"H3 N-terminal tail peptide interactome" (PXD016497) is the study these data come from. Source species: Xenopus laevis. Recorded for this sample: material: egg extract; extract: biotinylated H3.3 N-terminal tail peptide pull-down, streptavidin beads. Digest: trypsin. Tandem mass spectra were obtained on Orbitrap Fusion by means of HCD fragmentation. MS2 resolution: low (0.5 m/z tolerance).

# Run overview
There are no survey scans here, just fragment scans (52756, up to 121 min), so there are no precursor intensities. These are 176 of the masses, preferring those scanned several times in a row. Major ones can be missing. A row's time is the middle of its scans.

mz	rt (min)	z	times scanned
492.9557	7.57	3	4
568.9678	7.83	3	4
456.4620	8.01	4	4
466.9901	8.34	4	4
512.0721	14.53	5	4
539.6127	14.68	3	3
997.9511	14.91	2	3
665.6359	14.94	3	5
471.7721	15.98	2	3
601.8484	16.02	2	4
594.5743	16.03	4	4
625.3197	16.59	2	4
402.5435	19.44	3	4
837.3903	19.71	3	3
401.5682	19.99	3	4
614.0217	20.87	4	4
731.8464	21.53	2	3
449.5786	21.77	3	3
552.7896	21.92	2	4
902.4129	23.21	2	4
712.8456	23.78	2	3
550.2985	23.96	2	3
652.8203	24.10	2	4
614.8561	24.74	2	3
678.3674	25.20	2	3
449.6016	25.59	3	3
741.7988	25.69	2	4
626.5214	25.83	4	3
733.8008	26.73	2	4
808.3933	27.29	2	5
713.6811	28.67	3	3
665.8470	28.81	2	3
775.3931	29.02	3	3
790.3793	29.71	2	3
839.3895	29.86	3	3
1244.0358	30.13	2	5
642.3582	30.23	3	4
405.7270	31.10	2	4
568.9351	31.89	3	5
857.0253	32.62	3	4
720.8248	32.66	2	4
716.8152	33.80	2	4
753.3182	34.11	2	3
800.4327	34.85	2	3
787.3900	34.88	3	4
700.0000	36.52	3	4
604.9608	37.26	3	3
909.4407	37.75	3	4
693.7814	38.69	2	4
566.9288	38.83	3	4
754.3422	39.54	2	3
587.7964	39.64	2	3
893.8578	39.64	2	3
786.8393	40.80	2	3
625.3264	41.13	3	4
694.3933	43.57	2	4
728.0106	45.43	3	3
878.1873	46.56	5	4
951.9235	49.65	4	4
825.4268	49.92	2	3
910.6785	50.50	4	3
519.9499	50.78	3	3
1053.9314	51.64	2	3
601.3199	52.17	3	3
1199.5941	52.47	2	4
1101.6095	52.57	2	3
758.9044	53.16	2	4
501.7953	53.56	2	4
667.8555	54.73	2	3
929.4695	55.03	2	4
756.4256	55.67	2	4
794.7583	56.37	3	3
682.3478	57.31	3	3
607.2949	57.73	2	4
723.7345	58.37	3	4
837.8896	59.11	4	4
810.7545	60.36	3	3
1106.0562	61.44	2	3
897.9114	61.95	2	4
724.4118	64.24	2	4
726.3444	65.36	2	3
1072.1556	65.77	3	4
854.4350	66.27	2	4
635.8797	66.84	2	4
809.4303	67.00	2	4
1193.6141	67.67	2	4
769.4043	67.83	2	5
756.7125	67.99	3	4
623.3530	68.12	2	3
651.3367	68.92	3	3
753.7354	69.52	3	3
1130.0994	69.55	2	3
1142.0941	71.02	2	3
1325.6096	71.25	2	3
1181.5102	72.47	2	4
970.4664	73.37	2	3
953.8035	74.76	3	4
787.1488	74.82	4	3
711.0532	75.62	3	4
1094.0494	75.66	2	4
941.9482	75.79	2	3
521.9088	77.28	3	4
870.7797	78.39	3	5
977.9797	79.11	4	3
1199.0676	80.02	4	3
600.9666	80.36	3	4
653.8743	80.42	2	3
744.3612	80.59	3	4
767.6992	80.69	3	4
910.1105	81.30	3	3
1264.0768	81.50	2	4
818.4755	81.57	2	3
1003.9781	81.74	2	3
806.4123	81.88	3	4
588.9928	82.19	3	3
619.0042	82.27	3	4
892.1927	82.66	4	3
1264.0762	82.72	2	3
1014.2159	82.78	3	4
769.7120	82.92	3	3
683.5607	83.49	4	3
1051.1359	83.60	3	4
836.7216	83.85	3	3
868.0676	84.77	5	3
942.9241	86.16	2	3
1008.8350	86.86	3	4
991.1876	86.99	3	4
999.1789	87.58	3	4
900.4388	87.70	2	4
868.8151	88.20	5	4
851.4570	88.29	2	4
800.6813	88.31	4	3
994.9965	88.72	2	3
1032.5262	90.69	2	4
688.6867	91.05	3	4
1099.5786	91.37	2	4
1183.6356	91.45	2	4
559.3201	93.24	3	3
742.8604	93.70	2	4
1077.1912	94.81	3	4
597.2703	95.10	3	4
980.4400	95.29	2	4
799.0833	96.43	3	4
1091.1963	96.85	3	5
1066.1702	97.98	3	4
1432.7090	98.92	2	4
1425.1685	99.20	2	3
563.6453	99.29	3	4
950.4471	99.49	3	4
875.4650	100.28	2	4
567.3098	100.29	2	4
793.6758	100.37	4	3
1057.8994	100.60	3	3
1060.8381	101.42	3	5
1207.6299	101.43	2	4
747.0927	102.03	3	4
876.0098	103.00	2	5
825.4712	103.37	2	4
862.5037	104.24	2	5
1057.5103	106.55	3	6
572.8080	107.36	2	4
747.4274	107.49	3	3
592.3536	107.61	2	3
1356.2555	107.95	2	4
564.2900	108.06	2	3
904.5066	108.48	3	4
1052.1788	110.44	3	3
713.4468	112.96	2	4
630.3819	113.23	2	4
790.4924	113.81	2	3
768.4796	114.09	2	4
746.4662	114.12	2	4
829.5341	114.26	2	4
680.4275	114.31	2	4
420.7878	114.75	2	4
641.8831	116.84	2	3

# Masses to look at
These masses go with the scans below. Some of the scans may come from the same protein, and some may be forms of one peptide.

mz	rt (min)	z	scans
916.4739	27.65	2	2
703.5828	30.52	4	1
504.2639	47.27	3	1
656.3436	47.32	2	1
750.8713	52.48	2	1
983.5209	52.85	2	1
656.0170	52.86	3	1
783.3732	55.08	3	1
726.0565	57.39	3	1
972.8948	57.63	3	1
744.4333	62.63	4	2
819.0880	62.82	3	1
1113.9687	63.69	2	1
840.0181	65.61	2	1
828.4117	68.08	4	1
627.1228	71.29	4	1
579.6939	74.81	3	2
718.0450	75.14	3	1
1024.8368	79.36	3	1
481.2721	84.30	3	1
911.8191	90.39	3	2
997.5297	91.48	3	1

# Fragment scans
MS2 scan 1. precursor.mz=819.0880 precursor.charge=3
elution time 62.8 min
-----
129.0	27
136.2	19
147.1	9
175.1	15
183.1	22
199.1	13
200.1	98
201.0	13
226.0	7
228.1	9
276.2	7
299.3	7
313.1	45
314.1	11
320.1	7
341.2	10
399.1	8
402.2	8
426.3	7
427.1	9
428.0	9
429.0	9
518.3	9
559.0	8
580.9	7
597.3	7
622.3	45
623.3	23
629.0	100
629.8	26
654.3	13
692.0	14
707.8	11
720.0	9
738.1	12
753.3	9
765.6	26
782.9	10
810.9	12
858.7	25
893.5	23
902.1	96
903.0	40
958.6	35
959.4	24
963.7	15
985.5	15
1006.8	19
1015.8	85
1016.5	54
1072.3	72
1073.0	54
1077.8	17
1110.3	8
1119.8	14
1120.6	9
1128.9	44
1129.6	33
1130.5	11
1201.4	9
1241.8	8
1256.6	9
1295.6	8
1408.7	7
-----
Best hit: AQIINISWSADHRIIDGATMSR, probability 0.99
From: Dihydrolipoamide acetyltransferase component of pyruvate dehydrogenase complex (dbt.L, Q642P5)
Annotated peaks:
629.0  y_11^2+
200.1  b_2
902.1  y_16^2+
1015.8  y_18^2+
1072.3  y_19^2+
622.3  y_6
313.1  b_3
1128.9  y_20^2+
958.6  y_17^2+
765.6  y_14^2+
858.7  y_15^2+
623.3  y_6 isotope
183.1  b_2-NH3
985.5  a_9
175.1  y_1
1119.8  y_10 or y_20-H2O^2+
738.1  b_13-H2O^2+
1256.6  y_11
426.3  b_4

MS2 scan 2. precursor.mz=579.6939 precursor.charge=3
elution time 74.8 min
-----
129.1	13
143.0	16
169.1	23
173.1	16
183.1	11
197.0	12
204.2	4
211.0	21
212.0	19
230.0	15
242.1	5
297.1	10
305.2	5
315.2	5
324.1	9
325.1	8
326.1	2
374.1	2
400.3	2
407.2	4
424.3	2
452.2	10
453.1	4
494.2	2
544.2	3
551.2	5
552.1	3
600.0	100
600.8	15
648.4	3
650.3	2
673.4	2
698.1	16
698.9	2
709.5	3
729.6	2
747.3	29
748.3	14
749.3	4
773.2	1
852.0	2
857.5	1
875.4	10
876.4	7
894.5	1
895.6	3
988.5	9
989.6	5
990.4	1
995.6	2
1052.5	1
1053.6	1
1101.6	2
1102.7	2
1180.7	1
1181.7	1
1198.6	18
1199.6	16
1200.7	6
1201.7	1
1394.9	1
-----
Best hit: AASIPVPLIKPVVFTGK, probability 0.99
From: a variant or close relative of Dihydrolipoamide acetyltransferase component of pyruvate dehydrogenase complex (dbt.L, Q642P5)
Annotated peaks:
600.0  y_11^2+
747.3  y_7
1198.6  y_11
1199.6  y_11 isotope
698.1  y_13^2+
143.0  b_2
230.0  b_3
748.3  y_7 isotope
875.4  y_8
452.2  y_4
988.5  y_9
876.4  y_8 isotope
989.6  y_9 isotope
305.2  y_3
204.2  y_2
453.1  y_4 isotope
544.2  b_11^2+
1101.6  y_10
650.3  y_6
1102.7  y_10 isotope
1394.9  y_13

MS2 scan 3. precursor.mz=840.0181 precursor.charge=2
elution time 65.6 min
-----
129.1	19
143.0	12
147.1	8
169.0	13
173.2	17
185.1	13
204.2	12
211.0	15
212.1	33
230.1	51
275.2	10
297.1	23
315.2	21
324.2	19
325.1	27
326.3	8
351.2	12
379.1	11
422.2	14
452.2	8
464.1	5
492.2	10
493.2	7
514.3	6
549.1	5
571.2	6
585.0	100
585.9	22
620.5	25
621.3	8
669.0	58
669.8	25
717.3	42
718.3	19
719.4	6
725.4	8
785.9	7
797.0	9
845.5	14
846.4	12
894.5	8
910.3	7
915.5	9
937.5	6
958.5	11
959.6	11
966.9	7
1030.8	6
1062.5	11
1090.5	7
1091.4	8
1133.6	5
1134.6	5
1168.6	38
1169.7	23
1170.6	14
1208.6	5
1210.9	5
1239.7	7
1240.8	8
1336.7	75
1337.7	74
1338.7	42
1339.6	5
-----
Best hit: AASIPAPLIKPVVFAGK, probability 0.99
From: Dihydrolipoamide acetyltransferase component of pyruvate dehydrogenase complex (dbt.L, Q642P5)
Annotated peaks:
585.0  y_11^2+
1336.7  y_13
1337.7  y_13 isotope
669.0  y_13^2+
230.1  b_3
717.3  y_7
1168.6  y_11
212.1  b_3-H2O
325.1  b_4-H2O
1169.7  y_11 isotope
315.2  a_4
129.1  y_1-H2O
718.3  y_7 isotope
422.2  y_4 or b_5-H2O
845.5  y_8
204.2  y_2
143.0  b_2
958.5  y_9
275.2  y_3
1240.8  b_13-NH3
725.4  y_14^2+
147.1  y_1

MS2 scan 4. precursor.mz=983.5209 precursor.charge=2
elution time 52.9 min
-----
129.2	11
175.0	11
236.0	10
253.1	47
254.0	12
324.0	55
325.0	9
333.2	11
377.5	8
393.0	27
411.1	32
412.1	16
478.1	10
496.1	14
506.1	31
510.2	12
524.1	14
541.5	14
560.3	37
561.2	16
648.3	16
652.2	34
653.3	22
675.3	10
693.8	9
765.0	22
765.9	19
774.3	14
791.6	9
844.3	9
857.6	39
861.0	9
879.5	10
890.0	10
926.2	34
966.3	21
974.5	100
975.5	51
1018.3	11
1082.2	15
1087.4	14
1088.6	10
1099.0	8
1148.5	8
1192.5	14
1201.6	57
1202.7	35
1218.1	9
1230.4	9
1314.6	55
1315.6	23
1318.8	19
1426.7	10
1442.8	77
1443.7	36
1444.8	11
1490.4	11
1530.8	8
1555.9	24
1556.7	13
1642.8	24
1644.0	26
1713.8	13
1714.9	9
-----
Best hit: DHASIQINIAEVDKVTGR, probability 0.99
From: Small ribosomal subunit protein eS21 (rps21, Q6AZJ9)
Annotated peaks:
1442.8  y_13
1201.6  y_11
1314.6  y_12
324.0  b_3
253.1  b_2
857.6  y_16^2+
560.3  y_5
1443.7  y_13 isotope
1202.7  y_11 isotope
652.2  b_6
926.2  y_17^2+
411.1  b_4
506.1  b_5-H2O
393.0  b_4-H2O
1555.9  y_14
1642.8  y_15
1315.6  y_12 isotope
561.2  y_5 isotope
524.1  b_5
1192.5  b_11
496.1  a_5
774.3  y_7
1087.4  y_10
1556.7  y_14 isotope
1713.8  y_16
333.2  y_3
175.0  y_1
675.3  y_6
879.5  b_8
1088.6  y_10 isotope
1714.9  y_16 isotope

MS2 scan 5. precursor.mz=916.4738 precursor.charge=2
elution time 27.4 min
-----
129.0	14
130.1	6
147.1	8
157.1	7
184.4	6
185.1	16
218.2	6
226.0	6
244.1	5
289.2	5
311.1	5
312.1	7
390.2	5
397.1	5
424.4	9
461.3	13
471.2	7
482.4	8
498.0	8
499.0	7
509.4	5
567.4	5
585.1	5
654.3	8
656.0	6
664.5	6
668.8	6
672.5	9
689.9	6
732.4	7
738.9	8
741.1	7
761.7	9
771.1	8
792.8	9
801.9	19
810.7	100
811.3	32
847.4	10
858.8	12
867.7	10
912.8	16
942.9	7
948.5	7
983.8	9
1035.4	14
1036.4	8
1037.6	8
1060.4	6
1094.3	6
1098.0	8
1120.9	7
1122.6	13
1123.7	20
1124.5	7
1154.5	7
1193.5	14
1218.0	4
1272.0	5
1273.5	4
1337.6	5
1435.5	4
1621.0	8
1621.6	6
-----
Best hit: VLPSGGQASSTDTAVATAAK, probability 0.99
From: NADH dehydrogenase [ubiquinone] 1 alpha subcomplex subunit 7 (ndufa7.L, A0A974DYD5)
Annotated peaks:
810.7  y_18^2+
185.1  a_2
1193.5  y_13
129.0  y_1-H2O
1035.4  y_11
461.3  y_5
1122.6  y_12
847.4  y_9
761.7  y_17^2+
147.1  y_1
1036.4  y_11 isotope
732.4  y_8
948.5  y_10
689.9  y_15^2+
218.2  y_2
289.2  y_3
390.2  y_4
397.1  b_4
1435.5  y_16

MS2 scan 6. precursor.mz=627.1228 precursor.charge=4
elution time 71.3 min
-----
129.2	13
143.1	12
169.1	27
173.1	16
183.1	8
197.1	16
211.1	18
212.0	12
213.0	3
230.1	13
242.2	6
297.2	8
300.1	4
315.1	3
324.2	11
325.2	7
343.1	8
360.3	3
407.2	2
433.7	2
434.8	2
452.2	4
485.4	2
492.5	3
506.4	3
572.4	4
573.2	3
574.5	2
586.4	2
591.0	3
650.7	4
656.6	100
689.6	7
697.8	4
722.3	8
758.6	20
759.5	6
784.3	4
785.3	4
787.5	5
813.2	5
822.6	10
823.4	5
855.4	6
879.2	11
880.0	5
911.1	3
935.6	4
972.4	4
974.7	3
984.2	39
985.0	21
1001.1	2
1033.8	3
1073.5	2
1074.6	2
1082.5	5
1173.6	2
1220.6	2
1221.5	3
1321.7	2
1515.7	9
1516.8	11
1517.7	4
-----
Relative to scan 2, this peptide measures about 768.40 Da heavier. Shared peaks include scan 2's b_2 and b_3. Moved by the same mass, divided by the ion's charge: that scan's y_2 to 972.4 (y_9 here), y_3 to 1073.5 (y_10 here), y_4 to 1220.6 (y_11 here), y_7 to 1515.7 (y_14 here), y_11^2+ to 984.2 (y_18^2+ here).
Best hit: AASIPVPLIKPVVFTGKDVTEPVK, probability 0.99
From: a variant or close relative of Dihydrolipoamide acetyltransferase component of pyruvate dehydrogenase complex (dbt.L, Q642P5)
Annotated peaks:
656.6  y_18^3+
984.2  y_18^2+
758.6  y_14^2+ or b_15-H2O^2+
129.2  y_1-H2O
230.1  b_3
143.1  b_2
1516.8  b_15-NH3
879.2  y_16^2+
822.6  y_15^2+
1515.7  y_14
935.6  y_17^2+
972.4  y_9
1517.7  b_15-NH3 isotope
1033.8  y_19^2+
315.1  a_4
1073.5  y_10
1220.6  y_11
1074.6  y_10 isotope

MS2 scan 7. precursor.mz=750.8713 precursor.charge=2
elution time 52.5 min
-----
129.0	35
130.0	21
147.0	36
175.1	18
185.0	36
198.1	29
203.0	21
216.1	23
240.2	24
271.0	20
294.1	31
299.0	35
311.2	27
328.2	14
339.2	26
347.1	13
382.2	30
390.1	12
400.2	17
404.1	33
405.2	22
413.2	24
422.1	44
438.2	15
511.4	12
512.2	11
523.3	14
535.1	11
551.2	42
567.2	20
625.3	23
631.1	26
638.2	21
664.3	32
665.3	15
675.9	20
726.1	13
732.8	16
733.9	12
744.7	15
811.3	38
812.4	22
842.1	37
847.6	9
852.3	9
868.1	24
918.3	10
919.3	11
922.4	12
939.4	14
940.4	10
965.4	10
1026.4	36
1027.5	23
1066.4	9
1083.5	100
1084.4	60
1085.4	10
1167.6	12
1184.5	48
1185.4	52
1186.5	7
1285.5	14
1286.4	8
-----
Best hit: GGTTTGSQFLEQFK, probability 0.99
From: UBA domain-containing protein (XELAEV_18040821mg, A0A974CBG4)
Annotated peaks:
1083.5  y_9
1084.4  y_9 isotope
1184.5  y_10
422.1  y_3
551.2  y_4
811.3  y_6
1026.4  y_8
147.0  y_1
129.0  y_1-H2O
299.0  b_4-H2O
404.1  y_3-H2O
664.3  y_5
294.1  y_2
198.1  b_3-H2O
216.1  b_3
1027.5  y_8 isotope
812.4  y_6 isotope
400.2  b_5-H2O
665.3  y_5 isotope
939.4  y_7
1285.5  y_11
390.1  a_5
922.4  y_7-NH3 or a_10
940.4  y_7 isotope
1286.4  y_11 isotope

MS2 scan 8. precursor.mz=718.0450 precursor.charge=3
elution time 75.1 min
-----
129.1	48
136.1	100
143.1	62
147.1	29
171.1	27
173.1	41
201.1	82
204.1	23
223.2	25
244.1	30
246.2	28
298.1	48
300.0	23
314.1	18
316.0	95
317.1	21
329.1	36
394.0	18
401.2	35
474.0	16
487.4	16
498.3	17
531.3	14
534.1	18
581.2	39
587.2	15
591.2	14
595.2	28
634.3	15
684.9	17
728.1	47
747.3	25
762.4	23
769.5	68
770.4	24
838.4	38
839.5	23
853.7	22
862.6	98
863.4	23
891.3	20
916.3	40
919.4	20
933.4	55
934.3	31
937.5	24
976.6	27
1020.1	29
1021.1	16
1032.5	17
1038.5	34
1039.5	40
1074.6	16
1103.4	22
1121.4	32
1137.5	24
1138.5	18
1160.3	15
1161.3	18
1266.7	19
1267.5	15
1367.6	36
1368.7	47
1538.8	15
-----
Best hit: LSDIGEGITEVTVKDWYVK, probability 0.99
From: Dihydrolipoamide acetyltransferase component of pyruvate dehydrogenase complex (dbt.L, Q642P5)
Annotated peaks:
136.1  imm. Y
862.6  y_15^2+
316.0  b_3
201.1  b_2
769.5  y_13^2+
298.1  y_4^2+ or b_3-H2O
173.1  a_2
838.4  y_6
1367.6  y_11
401.2  a_4
1038.5  y_8
147.1  y_1
1020.1  y_18^2+
595.2  y_4
246.2  y_2
976.6  y_17^2+
1137.5  y_9
937.5  y_7
839.5  y_6 isotope
919.4  y_16^2+ or y_7-H2O
1266.7  y_10
1138.5  y_9 isotope
634.3  y_10^2+
1267.5  y_10 isotope

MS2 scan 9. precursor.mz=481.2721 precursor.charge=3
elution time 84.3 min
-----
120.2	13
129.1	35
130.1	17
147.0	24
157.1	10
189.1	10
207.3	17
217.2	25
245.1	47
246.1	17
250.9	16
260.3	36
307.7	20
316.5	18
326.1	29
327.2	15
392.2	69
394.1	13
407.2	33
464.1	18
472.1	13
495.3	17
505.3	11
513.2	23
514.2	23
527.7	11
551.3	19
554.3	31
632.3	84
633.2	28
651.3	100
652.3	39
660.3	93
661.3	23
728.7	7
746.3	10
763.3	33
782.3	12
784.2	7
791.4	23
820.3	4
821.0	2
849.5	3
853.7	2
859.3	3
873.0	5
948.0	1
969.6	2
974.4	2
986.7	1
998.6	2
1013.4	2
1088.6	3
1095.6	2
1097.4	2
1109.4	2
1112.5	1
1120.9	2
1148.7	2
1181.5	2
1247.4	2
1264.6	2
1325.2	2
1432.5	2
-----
Best hit: GVRLSFMPFFLK, probability 0.99
From: Dihydrolipoamide acetyltransferase component of pyruvate dehydrogenase complex (dbt.L, Q642P5)
Annotated peaks:
651.3  y_5
660.3  b_6
392.2  y_6^2+
652.3  y_5 isotope
260.3  y_2
129.1  a_2 or y_1-H2O
407.2  y_3
554.3  y_4
326.1  y_5^2+
147.0  y_1
513.2  b_5
661.3  b_6 isotope
791.4  b_7
495.3  b_5-H2O
782.3  y_6
157.1  b_2 or b_3^2+

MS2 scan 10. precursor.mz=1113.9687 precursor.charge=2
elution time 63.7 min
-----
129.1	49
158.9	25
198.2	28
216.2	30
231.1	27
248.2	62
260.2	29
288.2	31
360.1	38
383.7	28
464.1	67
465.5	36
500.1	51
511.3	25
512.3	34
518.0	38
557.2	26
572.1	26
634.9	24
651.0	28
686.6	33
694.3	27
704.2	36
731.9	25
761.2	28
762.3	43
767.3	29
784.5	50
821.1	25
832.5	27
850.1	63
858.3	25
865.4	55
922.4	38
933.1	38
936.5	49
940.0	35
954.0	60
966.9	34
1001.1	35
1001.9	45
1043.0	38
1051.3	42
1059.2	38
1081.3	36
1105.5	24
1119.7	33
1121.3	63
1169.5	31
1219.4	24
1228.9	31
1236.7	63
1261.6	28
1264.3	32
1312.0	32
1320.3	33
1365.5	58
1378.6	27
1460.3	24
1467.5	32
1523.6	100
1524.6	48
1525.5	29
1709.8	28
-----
Best hit: SATEEWGTEDWNEDLSETK, probability 0.99
From: UBA domain-containing protein (XELAEV_18040821mg, A0A974CBG4)
Annotated peaks:
1523.6  y_13
464.1  y_4
1121.3  y_9
248.2  y_2
1365.5  y_11
500.1  b_5-H2O
129.1  y_1-H2O
1524.6  y_13 isotope
762.3  y_13^2+
704.2  b_6
260.2  b_3
1709.8  y_14
761.2  b_7
231.1  y_2-NH3
1378.6  a_12
1219.4  y_10-NH3

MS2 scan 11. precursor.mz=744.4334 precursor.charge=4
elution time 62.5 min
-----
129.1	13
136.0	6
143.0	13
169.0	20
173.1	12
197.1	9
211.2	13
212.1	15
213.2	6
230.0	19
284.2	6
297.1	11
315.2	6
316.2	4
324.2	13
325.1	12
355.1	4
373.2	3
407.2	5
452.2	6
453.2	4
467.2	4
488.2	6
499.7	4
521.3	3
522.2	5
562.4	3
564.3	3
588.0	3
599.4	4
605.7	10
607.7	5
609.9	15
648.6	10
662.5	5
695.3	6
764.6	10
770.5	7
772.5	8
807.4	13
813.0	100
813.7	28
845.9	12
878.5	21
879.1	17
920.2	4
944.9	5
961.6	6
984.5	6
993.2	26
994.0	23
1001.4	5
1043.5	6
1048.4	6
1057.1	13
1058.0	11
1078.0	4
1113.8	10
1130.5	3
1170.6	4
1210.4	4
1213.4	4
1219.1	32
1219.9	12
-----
Compared with scan 6, the neutral mass is about 469.24 Da heavier. Recurring here: that scan's b_2 and b_3. Moved by the same mass, divided by the ion's charge: that scan's y_15^2+ to 1057.1 (y_19^2+ here), y_16^2+ to 1113.8 (y_20^2+ here), y_18^2+ to 1219.1 (y_22^2+ here), y_18^3+ to 813.0 (y_22^3+ here).
Best hit: AASIPVPLIKPVVFTGKDVTEPVKGFHK, probability 0.99
From: a variant or close relative of Dihydrolipoamide acetyltransferase component of pyruvate dehydrogenase complex (dbt.L, Q642P5)
Annotated peaks:
813.0  y_22^3+
1219.1  y_22^2+
993.2  y_18^2+
878.5  y_24^3+
230.0  b_3
212.1  b_3-H2O
129.1  y_1-H2O
1057.1  y_19^2+
143.0  b_2
845.9  y_15^2+ or y_23^3+
1113.8  y_20^2+
488.2  y_4
315.2  a_4
284.2  y_2
599.4  y_5-NH3
521.3  b_6-H2O

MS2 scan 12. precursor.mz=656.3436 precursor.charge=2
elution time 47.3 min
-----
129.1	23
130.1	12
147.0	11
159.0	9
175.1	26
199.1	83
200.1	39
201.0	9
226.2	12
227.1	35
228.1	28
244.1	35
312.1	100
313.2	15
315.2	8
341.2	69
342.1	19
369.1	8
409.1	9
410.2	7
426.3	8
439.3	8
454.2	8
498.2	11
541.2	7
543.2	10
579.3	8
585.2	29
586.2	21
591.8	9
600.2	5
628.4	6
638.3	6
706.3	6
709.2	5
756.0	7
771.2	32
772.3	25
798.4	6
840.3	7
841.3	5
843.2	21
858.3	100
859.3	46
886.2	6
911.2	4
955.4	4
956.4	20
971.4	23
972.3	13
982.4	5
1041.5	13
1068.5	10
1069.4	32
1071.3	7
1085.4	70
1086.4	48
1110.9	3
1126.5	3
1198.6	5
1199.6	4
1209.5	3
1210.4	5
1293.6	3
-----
Best hit: IINISWSADHR, probability 0.99
From: Dihydrolipoamide acetyltransferase component of pyruvate dehydrogenase complex (dbt.L, Q642P5)
Annotated peaks:
858.3  y_7
312.1  y_2
199.1  a_2
1085.4  y_9
341.2  b_3
1086.4  y_9 isotope
859.3  y_7 isotope
227.1  b_2
771.2  y_6
585.2  y_5
175.1  y_1
971.4  y_8
972.3  y_8 isotope
498.2  y_4
543.2  y_9^2+
1068.5  y_9-NH3
159.0  imm. W
409.1  y_3-H2O
426.3  a_4
454.2  b_4
840.3  y_7-H2O
541.2  b_5
600.2  y_10^2+
982.4  b_9-H2O
1198.6  y_10
1199.6  y_10 isotope

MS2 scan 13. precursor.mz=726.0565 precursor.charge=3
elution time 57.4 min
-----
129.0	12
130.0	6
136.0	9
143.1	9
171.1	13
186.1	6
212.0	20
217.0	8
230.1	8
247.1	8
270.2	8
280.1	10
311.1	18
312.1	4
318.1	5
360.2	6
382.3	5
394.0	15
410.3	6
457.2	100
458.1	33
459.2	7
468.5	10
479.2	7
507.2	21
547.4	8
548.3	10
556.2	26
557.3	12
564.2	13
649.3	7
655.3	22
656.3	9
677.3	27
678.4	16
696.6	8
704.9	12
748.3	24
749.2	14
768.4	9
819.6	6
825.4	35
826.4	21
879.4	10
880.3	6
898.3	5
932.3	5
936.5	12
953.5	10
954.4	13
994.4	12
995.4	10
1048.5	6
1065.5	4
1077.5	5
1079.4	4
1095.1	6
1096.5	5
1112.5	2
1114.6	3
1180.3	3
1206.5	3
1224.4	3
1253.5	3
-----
Best hit: AAHNIGIAMDTQQGLVVPNVK, probability 0.99
From: Dihydrolipoamide acetyltransferase component of pyruvate dehydrogenase complex (dbt.L, Q642P5)
Annotated peaks:
457.2  y_4
825.4  y_8
458.1  y_4 isotope
677.3  b_7
556.2  y_5
748.3  b_8
655.3  y_6
507.2  b_5
826.4  y_8 isotope
394.0  b_4
749.2  b_8 isotope
564.2  b_6
129.0  y_1-H2O
557.3  y_5 isotope
704.9  b_14^2+
994.4  b_10
936.5  y_9-NH3
879.4  b_9
953.5  y_9
280.1  b_3
548.3  b_11^2+
656.3  y_6 isotope
768.4  y_7
143.1  b_2
479.2  a_5
360.2  y_3
880.3  b_9 isotope
1077.5  b_11-H2O
1206.5  b_12-NH3

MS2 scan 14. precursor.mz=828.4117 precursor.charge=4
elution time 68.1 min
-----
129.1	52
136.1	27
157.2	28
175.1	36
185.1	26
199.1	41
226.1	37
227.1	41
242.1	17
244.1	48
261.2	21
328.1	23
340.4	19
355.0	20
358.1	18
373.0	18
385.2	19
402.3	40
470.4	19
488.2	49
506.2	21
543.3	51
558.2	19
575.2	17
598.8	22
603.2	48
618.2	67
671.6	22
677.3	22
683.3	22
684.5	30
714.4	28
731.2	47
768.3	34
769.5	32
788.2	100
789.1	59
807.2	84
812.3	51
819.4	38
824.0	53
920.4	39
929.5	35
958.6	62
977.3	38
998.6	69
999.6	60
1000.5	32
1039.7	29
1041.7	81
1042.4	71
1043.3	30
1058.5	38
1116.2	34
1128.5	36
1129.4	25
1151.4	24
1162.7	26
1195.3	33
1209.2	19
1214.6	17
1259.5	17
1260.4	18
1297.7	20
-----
Best hit: LLTGLTEEEAAVSGGEIRDPDAPSIGQDGGQAR at M+1, probability 0.90
From: Selenide, water dikinase 2 (sephs3.L, A0A8J0Q934)
Annotated peaks:
788.2  y_8
1042.4  y_21^2+
998.6  y_20^2+
789.1  y_8 isotope
543.3  y_11^2+
488.2  y_5
603.2  y_6
731.2  y_7
199.1  a_2
227.1  b_2
1128.5  b_11
175.1  y_1
1162.7  y_24^2+
1129.4  b_11 isotope
328.1  b_3
385.2  b_4

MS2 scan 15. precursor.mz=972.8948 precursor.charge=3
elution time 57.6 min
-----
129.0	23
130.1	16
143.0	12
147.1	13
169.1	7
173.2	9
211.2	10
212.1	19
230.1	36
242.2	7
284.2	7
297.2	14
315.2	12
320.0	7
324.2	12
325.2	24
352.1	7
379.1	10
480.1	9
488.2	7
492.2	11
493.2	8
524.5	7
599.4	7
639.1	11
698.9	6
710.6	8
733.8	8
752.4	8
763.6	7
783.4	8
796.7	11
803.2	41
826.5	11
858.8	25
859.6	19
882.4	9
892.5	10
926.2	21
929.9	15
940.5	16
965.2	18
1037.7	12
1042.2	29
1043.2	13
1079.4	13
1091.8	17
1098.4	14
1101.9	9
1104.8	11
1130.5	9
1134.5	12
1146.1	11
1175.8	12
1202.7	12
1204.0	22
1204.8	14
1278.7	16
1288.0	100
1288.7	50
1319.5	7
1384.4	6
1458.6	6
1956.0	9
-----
Compared with scan 3, the neutral mass is about 1237.64 Da heavier. Shared peaks include that scan's b_2, b_3 and y_1. Shifted by that mass, divided by the ion's charge: that scan's y_11^2+ to 1204.0 (y_22^2+ here), y_13^2+ to 1288.0 (y_24^2+ here).
Best hit: AASIPAPLIKPVVFAGKDVTEPVKGFHK, probability 0.90
From: Dihydrolipoamide acetyltransferase component of pyruvate dehydrogenase complex (dbt.L, Q642P5)
Annotated peaks:
1288.0  y_24^2+
803.2  y_22^3+
230.1  b_3
1042.2  y_19^2+
325.2  b_4-H2O
129.0  y_1-H2O
1204.0  y_22^2+
212.1  b_3-H2O
1278.7  y_24-H2O^2+
929.9  y_17^2+
147.1  y_1
315.2  a_4
143.0  b_2
826.5  y_23^3+
1101.9  b_22^2+
488.2  y_4
284.2  y_2
599.4  y_5-NH3

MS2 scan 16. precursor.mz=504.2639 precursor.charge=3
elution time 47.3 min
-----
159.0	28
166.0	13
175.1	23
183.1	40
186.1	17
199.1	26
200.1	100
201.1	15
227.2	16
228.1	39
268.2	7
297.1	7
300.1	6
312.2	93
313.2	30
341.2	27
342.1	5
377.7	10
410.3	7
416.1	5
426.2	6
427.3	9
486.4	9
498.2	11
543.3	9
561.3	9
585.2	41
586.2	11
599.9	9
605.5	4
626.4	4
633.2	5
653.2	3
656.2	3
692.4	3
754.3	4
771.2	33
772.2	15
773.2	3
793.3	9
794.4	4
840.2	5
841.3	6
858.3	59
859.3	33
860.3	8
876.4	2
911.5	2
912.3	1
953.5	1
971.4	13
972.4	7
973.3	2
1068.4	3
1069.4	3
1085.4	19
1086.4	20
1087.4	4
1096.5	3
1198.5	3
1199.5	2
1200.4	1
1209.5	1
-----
Compared with scan 12, this peptide measures about 199.10 Da heavier. The peaks in common include that scan's y_5, y_6, y_7, y_8, y_9, y_9^2+, y_10 and y_10^2+. Shifted by that mass: scan 12's b_2 to 426.2 (b_4 here), b_4 to 653.2 (b_6 here).
Best hit: AQIINISWSADHR, probability 0.99
From: Dihydrolipoamide acetyltransferase component of pyruvate dehydrogenase complex (dbt.L, Q642P5)
Annotated peaks:
200.1  b_2
312.2  y_2
858.3  y_7
585.2  y_5
183.1  b_2-NH3
771.2  y_6
859.3  y_7 isotope
159.0  imm. W
175.1  y_1
1085.4  y_9
772.2  y_6 isotope
971.4  y_8
586.2  y_5 isotope
498.2  y_4
599.9  y_10^2+
427.3  y_3
486.4  y_8^2+
543.3  y_9^2+
972.4  y_8 isotope
426.2  b_4
841.3  y_7-NH3
754.3  y_6-NH3
653.2  b_6
1198.5  y_10
656.2  y_11^2+
1068.4  y_9-NH3

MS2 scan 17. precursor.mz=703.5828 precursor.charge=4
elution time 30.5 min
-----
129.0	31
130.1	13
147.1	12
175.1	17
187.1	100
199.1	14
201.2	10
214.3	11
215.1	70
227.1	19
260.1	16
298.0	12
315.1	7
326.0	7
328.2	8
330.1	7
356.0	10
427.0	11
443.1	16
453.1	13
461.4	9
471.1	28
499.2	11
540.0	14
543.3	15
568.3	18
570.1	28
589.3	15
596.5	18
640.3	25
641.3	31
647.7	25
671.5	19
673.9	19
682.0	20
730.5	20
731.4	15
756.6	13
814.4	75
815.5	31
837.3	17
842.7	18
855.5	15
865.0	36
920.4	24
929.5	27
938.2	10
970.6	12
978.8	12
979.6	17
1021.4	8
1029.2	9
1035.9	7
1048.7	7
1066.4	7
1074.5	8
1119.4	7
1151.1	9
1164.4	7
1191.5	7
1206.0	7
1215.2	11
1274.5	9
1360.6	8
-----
Best hit: DVAPEEDVVETPAVSHDEHTHQEIK, probability 0.99
From: Dihydrolipoamide acetyltransferase component of pyruvate dehydrogenase complex (dbt.L, Q642P5)
Annotated peaks:
187.1  a_2
814.4  y_14^2+
215.1  b_2
865.0  y_15^2+
641.3  b_6 or b_12^2+
129.0  y_1-H2O
929.5  y_16^2+
730.5  y_12^2+
837.3  b_8-H2O
260.1  y_2
855.5  b_8
147.1  y_1
978.8  y_17^2+
499.2  y_4-H2O
1215.2  y_21^2+
1029.2  b_19^2+
1360.6  y_11
1021.4  y_8
1206.0  y_21-H2O^2+
1119.4  y_9-NH3
1066.4  b_10-NH3

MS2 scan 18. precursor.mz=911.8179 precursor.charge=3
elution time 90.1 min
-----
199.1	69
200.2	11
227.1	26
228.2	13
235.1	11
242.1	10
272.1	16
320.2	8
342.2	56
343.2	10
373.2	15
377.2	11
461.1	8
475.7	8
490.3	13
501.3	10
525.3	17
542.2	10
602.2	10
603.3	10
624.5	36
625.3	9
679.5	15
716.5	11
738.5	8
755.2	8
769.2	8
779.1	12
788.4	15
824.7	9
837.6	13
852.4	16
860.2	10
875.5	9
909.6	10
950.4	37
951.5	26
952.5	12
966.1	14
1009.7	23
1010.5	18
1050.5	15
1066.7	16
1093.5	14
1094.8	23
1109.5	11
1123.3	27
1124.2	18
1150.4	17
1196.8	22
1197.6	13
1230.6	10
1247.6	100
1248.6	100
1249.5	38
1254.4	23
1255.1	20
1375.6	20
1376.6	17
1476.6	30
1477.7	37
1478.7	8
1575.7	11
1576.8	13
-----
Best hit: LLDFGGLSNLQVTQPTVGMNFKTPR, probability 0.99
From: Small ribosomal subunit protein eS17 (XELAEV_18020741mg, A0A974HR99)
Annotated peaks:
1247.6  y_11
199.1  a_2
342.2  b_3
950.4  y_8
624.5  y_11^2+
1476.6  y_13
1123.3  y_21^2+
951.5  y_8 isotope
227.1  b_2
1094.8  y_20^2+
1254.4  y_23^2+
1009.7  y_18^2+
1196.8  y_22^2+
1375.6  y_12
1376.6  y_12 isotope
525.3  y_9^2+
1150.4  y_10
272.1  y_2
852.4  y_15^2+
373.2  y_3
788.4  y_14^2+
966.1  y_17^2+
1576.8  y_14 isotope
1575.7  y_14
1230.6  y_11-NH3
501.3  y_4
875.5  y_7-H2O
475.7  y_8^2+

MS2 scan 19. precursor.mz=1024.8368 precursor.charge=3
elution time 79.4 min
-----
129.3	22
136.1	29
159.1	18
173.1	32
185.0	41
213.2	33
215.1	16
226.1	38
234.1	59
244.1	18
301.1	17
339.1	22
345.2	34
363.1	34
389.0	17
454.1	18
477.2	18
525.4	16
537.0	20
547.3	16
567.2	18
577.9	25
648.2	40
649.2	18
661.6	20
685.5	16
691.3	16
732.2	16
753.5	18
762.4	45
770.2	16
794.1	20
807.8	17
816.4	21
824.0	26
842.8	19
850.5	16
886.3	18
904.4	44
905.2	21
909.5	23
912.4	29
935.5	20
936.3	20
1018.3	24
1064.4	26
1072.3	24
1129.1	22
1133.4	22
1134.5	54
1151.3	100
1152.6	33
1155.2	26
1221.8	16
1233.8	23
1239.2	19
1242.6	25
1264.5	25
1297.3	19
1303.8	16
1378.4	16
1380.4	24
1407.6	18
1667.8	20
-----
Best hit: VITAQYNNPAGLYSSDNIQNFNTALESK, probability 0.99
From: PDZ and LIM domain protein 1 (XELAEV_18004505mg, A0A8J0PSM3)
Annotated peaks:
1151.3  y_10
234.1  y_2
1134.5  y_10-NH3
762.4  y_7
904.4  b_8
185.0  a_2
648.2  y_6
345.2  y_3-H2O
363.1  y_3
213.2  b_2
136.1  imm. Y
1264.5  y_11
1242.6  b_12
1380.4  y_25^2+
909.5  y_8
905.2  b_8 isotope
1667.8  y_15
649.2  y_6 isotope
886.3  b_8-H2O
547.3  y_5

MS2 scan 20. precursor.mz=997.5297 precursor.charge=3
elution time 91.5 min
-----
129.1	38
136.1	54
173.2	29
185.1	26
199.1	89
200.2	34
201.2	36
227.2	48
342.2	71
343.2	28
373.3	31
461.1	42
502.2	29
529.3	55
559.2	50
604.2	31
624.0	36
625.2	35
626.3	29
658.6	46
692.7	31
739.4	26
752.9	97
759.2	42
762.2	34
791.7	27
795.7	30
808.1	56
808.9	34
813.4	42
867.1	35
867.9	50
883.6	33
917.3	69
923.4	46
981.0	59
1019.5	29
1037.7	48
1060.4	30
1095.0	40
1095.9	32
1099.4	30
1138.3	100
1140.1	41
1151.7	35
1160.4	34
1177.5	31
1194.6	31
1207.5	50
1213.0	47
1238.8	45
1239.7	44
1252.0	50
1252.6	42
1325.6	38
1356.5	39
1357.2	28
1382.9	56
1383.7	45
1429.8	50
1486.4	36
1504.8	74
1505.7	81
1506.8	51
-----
Compared with scan 18, the neutral mass is about 257.14 Da heavier. Recurring here: scan 18's b_2 and b_3. Shifted by that mass, divided by the ion's charge: that scan's y_2 to 529.3 (y_5 here), y_8 to 1207.5 (y_11 here), y_11 to 1504.8 (y_14 here), y_11^2+ to 752.9 (y_14^2+ here), y_14^2+ to 917.3 (y_17^2+ here).
Best hit: LLDFGGLSNLQVTQPTVGMNFKTPRGTV, probability 0.90
From: Small ribosomal subunit protein eS17 (XELAEV_18020741mg, A0A974HR99)
Annotated peaks:
1138.3  y_21^2+
752.9  y_14^2+
199.1  a_2
1505.7  y_14 isotope
1504.8  y_14
342.2  b_3
917.3  y_17^2+
981.0  y_18^2+
1382.9  y_26^2+
529.3  y_5
1252.0  y_24^2+
1207.5  y_11
867.9  y_16^2+
227.2  b_2
1037.7  y_19^2+
759.2  y_21^3+
1095.0  y_20^2+
1325.6  y_25^2+
1194.6  y_22^2+
502.2  y_14^3+
1019.5  y_9

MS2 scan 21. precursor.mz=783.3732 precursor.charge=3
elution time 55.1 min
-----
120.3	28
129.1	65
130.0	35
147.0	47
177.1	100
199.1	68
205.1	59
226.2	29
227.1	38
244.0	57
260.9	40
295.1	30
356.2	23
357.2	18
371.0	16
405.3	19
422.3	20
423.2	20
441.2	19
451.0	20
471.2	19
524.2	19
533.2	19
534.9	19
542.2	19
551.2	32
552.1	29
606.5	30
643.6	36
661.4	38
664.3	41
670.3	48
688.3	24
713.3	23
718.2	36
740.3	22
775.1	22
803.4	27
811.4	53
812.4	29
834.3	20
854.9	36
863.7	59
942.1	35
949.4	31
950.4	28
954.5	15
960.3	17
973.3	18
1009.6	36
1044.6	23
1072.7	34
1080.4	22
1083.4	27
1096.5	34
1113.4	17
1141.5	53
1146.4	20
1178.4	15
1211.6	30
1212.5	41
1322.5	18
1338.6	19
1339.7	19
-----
Relative to scan 7, this peptide measures about 847.37 Da heavier. Shared peaks include that scan's y_1, y_3, y_4, y_5, y_6 and y_9.
Best hit: GFSDSEPKGGTTTGSQFLEQFK, probability 0.99
From: a variant or close relative of UBA domain-containing protein (XELAEV_18040821mg, A0A974CBG4)
Annotated peaks:
177.1  a_2
129.1  y_1-H2O
205.1  b_2
863.7  y_16^2+
811.4  y_6
147.0  y_1
664.3  y_5
643.6  y_11^2+
1072.7  y_20^2+
551.2  y_4
812.4  y_6 isotope
1083.4  y_9
713.3  y_13-H2O^2+
422.3  y_3
1146.4  y_21^2+ or b_12-H2O
533.2  y_4-H2O
542.2  y_9^2+
1322.5  b_14

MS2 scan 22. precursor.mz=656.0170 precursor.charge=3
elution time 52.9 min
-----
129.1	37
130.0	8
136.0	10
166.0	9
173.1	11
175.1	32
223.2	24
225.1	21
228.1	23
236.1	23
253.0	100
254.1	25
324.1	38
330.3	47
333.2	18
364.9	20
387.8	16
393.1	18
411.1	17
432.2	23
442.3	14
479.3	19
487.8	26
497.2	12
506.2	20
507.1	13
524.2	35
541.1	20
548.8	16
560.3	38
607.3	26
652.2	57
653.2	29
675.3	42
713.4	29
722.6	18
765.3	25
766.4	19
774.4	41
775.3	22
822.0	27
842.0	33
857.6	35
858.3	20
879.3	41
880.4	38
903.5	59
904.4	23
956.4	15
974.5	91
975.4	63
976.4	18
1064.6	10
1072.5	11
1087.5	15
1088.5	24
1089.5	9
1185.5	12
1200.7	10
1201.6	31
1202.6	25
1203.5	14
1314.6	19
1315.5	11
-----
Same neutral mass as scan 4, at another charge and at about the same time. Shared peaks include scan 4's y_3, y_5, y_6, y_7, y_10, y_11, y_12 and y_16^2+.
Best hit: DHASIQINIAEVDKVTGR, probability 0.99
From: Small ribosomal subunit protein eS21 (rps21, Q6AZJ9)
Annotated peaks:
253.0  b_2
974.5  y_9
975.4  y_9 isotope
903.5  y_8
652.2  b_6
675.3  y_6
879.3  b_8
774.4  y_7
324.1  b_3
560.3  y_5
524.2  b_5
857.6  y_16^2+
175.1  y_1
1201.6  y_11
653.2  b_6 isotope
822.0  y_15^2+
487.8  y_9^2+ or b_9-H2O^2+
1202.6  y_11 isotope
765.3  b_7
432.2  y_4
904.4  y_8 isotope
775.3  y_7 isotope
225.1  a_2
506.2  b_5-H2O
1314.6  y_12
333.2  y_3
393.1  b_4-H2O
411.1  b_4
387.8  y_7^2+
1087.5  y_10
497.2  b_9^2+
1315.5  y_12 isotope

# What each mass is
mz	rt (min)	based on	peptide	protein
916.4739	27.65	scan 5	VLPSGGQASSTDTAVATAAK	ndufa7.L
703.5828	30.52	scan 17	DVAPEEDVVETPAVSHDEHTHQEIK	dbt.L
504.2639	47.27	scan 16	AQIINISWSADHR	dbt.L
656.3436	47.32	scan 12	IINISWSADHR	dbt.L
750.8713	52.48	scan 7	GGTTTGSQFLEQFK	UBA domain-containing protein (A0A974CBG4)
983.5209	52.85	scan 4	DHASIQINIAEVDKVTGR	rps21
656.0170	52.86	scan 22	DHASIQINIAEVDKVTGR	rps21
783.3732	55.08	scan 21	GFSDSEPKGGTTTGSQFLEQFK	a variant or close relative of UBA domain-containing protein (A0A974CBG4)
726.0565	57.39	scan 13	AAHNIGIAMDTQQGLVVPNVK	dbt.L
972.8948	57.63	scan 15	AASIPAPLIKPVVFAGKDVTEPVKGFHK	dbt.L
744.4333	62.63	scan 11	AASIPVPLIKPVVFTGKDVTEPVKGFHK	a variant or close relative of dbt.L
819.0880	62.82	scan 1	AQIINISWSADHRIIDGATMSR	dbt.L
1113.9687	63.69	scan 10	SATEEWGTEDWNEDLSETK	UBA domain-containing protein (A0A974CBG4)
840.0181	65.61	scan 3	AASIPAPLIKPVVFAGK	dbt.L
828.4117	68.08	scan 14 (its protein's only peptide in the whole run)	LLTGLTEEEAAVSGGEIRDPDAPSIGQDGGQAR at M+1	sephs3.L (rests on one peptide)
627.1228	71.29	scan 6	AASIPVPLIKPVVFTGKDVTEPVK	a variant or close relative of dbt.L
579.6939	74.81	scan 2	AASIPVPLIKPVVFTGK	a variant or close relative of dbt.L
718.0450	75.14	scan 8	LSDIGEGITEVTVKDWYVK	dbt.L
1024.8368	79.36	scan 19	VITAQYNNPAGLYSSDNIQNFNTALESK	PDZ and LIM domain protein 1 (A0A8J0PSM3)
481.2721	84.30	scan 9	GVRLSFMPFFLK	dbt.L
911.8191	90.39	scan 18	LLDFGGLSNLQVTQPTVGMNFKTPR	Small ribosomal subunit protein eS17 (A0A974HR99)
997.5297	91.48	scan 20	LLDFGGLSNLQVTQPTVGMNFKTPRGTV	Small ribosomal subunit protein eS17 (A0A974HR99)

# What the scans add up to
- Scans 1, 2, 3, 6, 8, 9, 11, 12, 13, 15, 16 and 17: 12 peptides of Dihydrolipoamide acetyltransferase component of pyruvate dehydrogenase complex (dbt.L, Q642P5) or of its close relatives.
- Scans 7, 10 and 21: 3 peptides of UBA domain-containing protein (XELAEV_18040821mg, A0A974CBG4) or of its close relatives.
- Scans 18 and 20: 2 peptides of Small ribosomal subunit protein eS17 (XELAEV_18020741mg, A0A974HR99). These scans cover residues 143-170 of its 170 residues.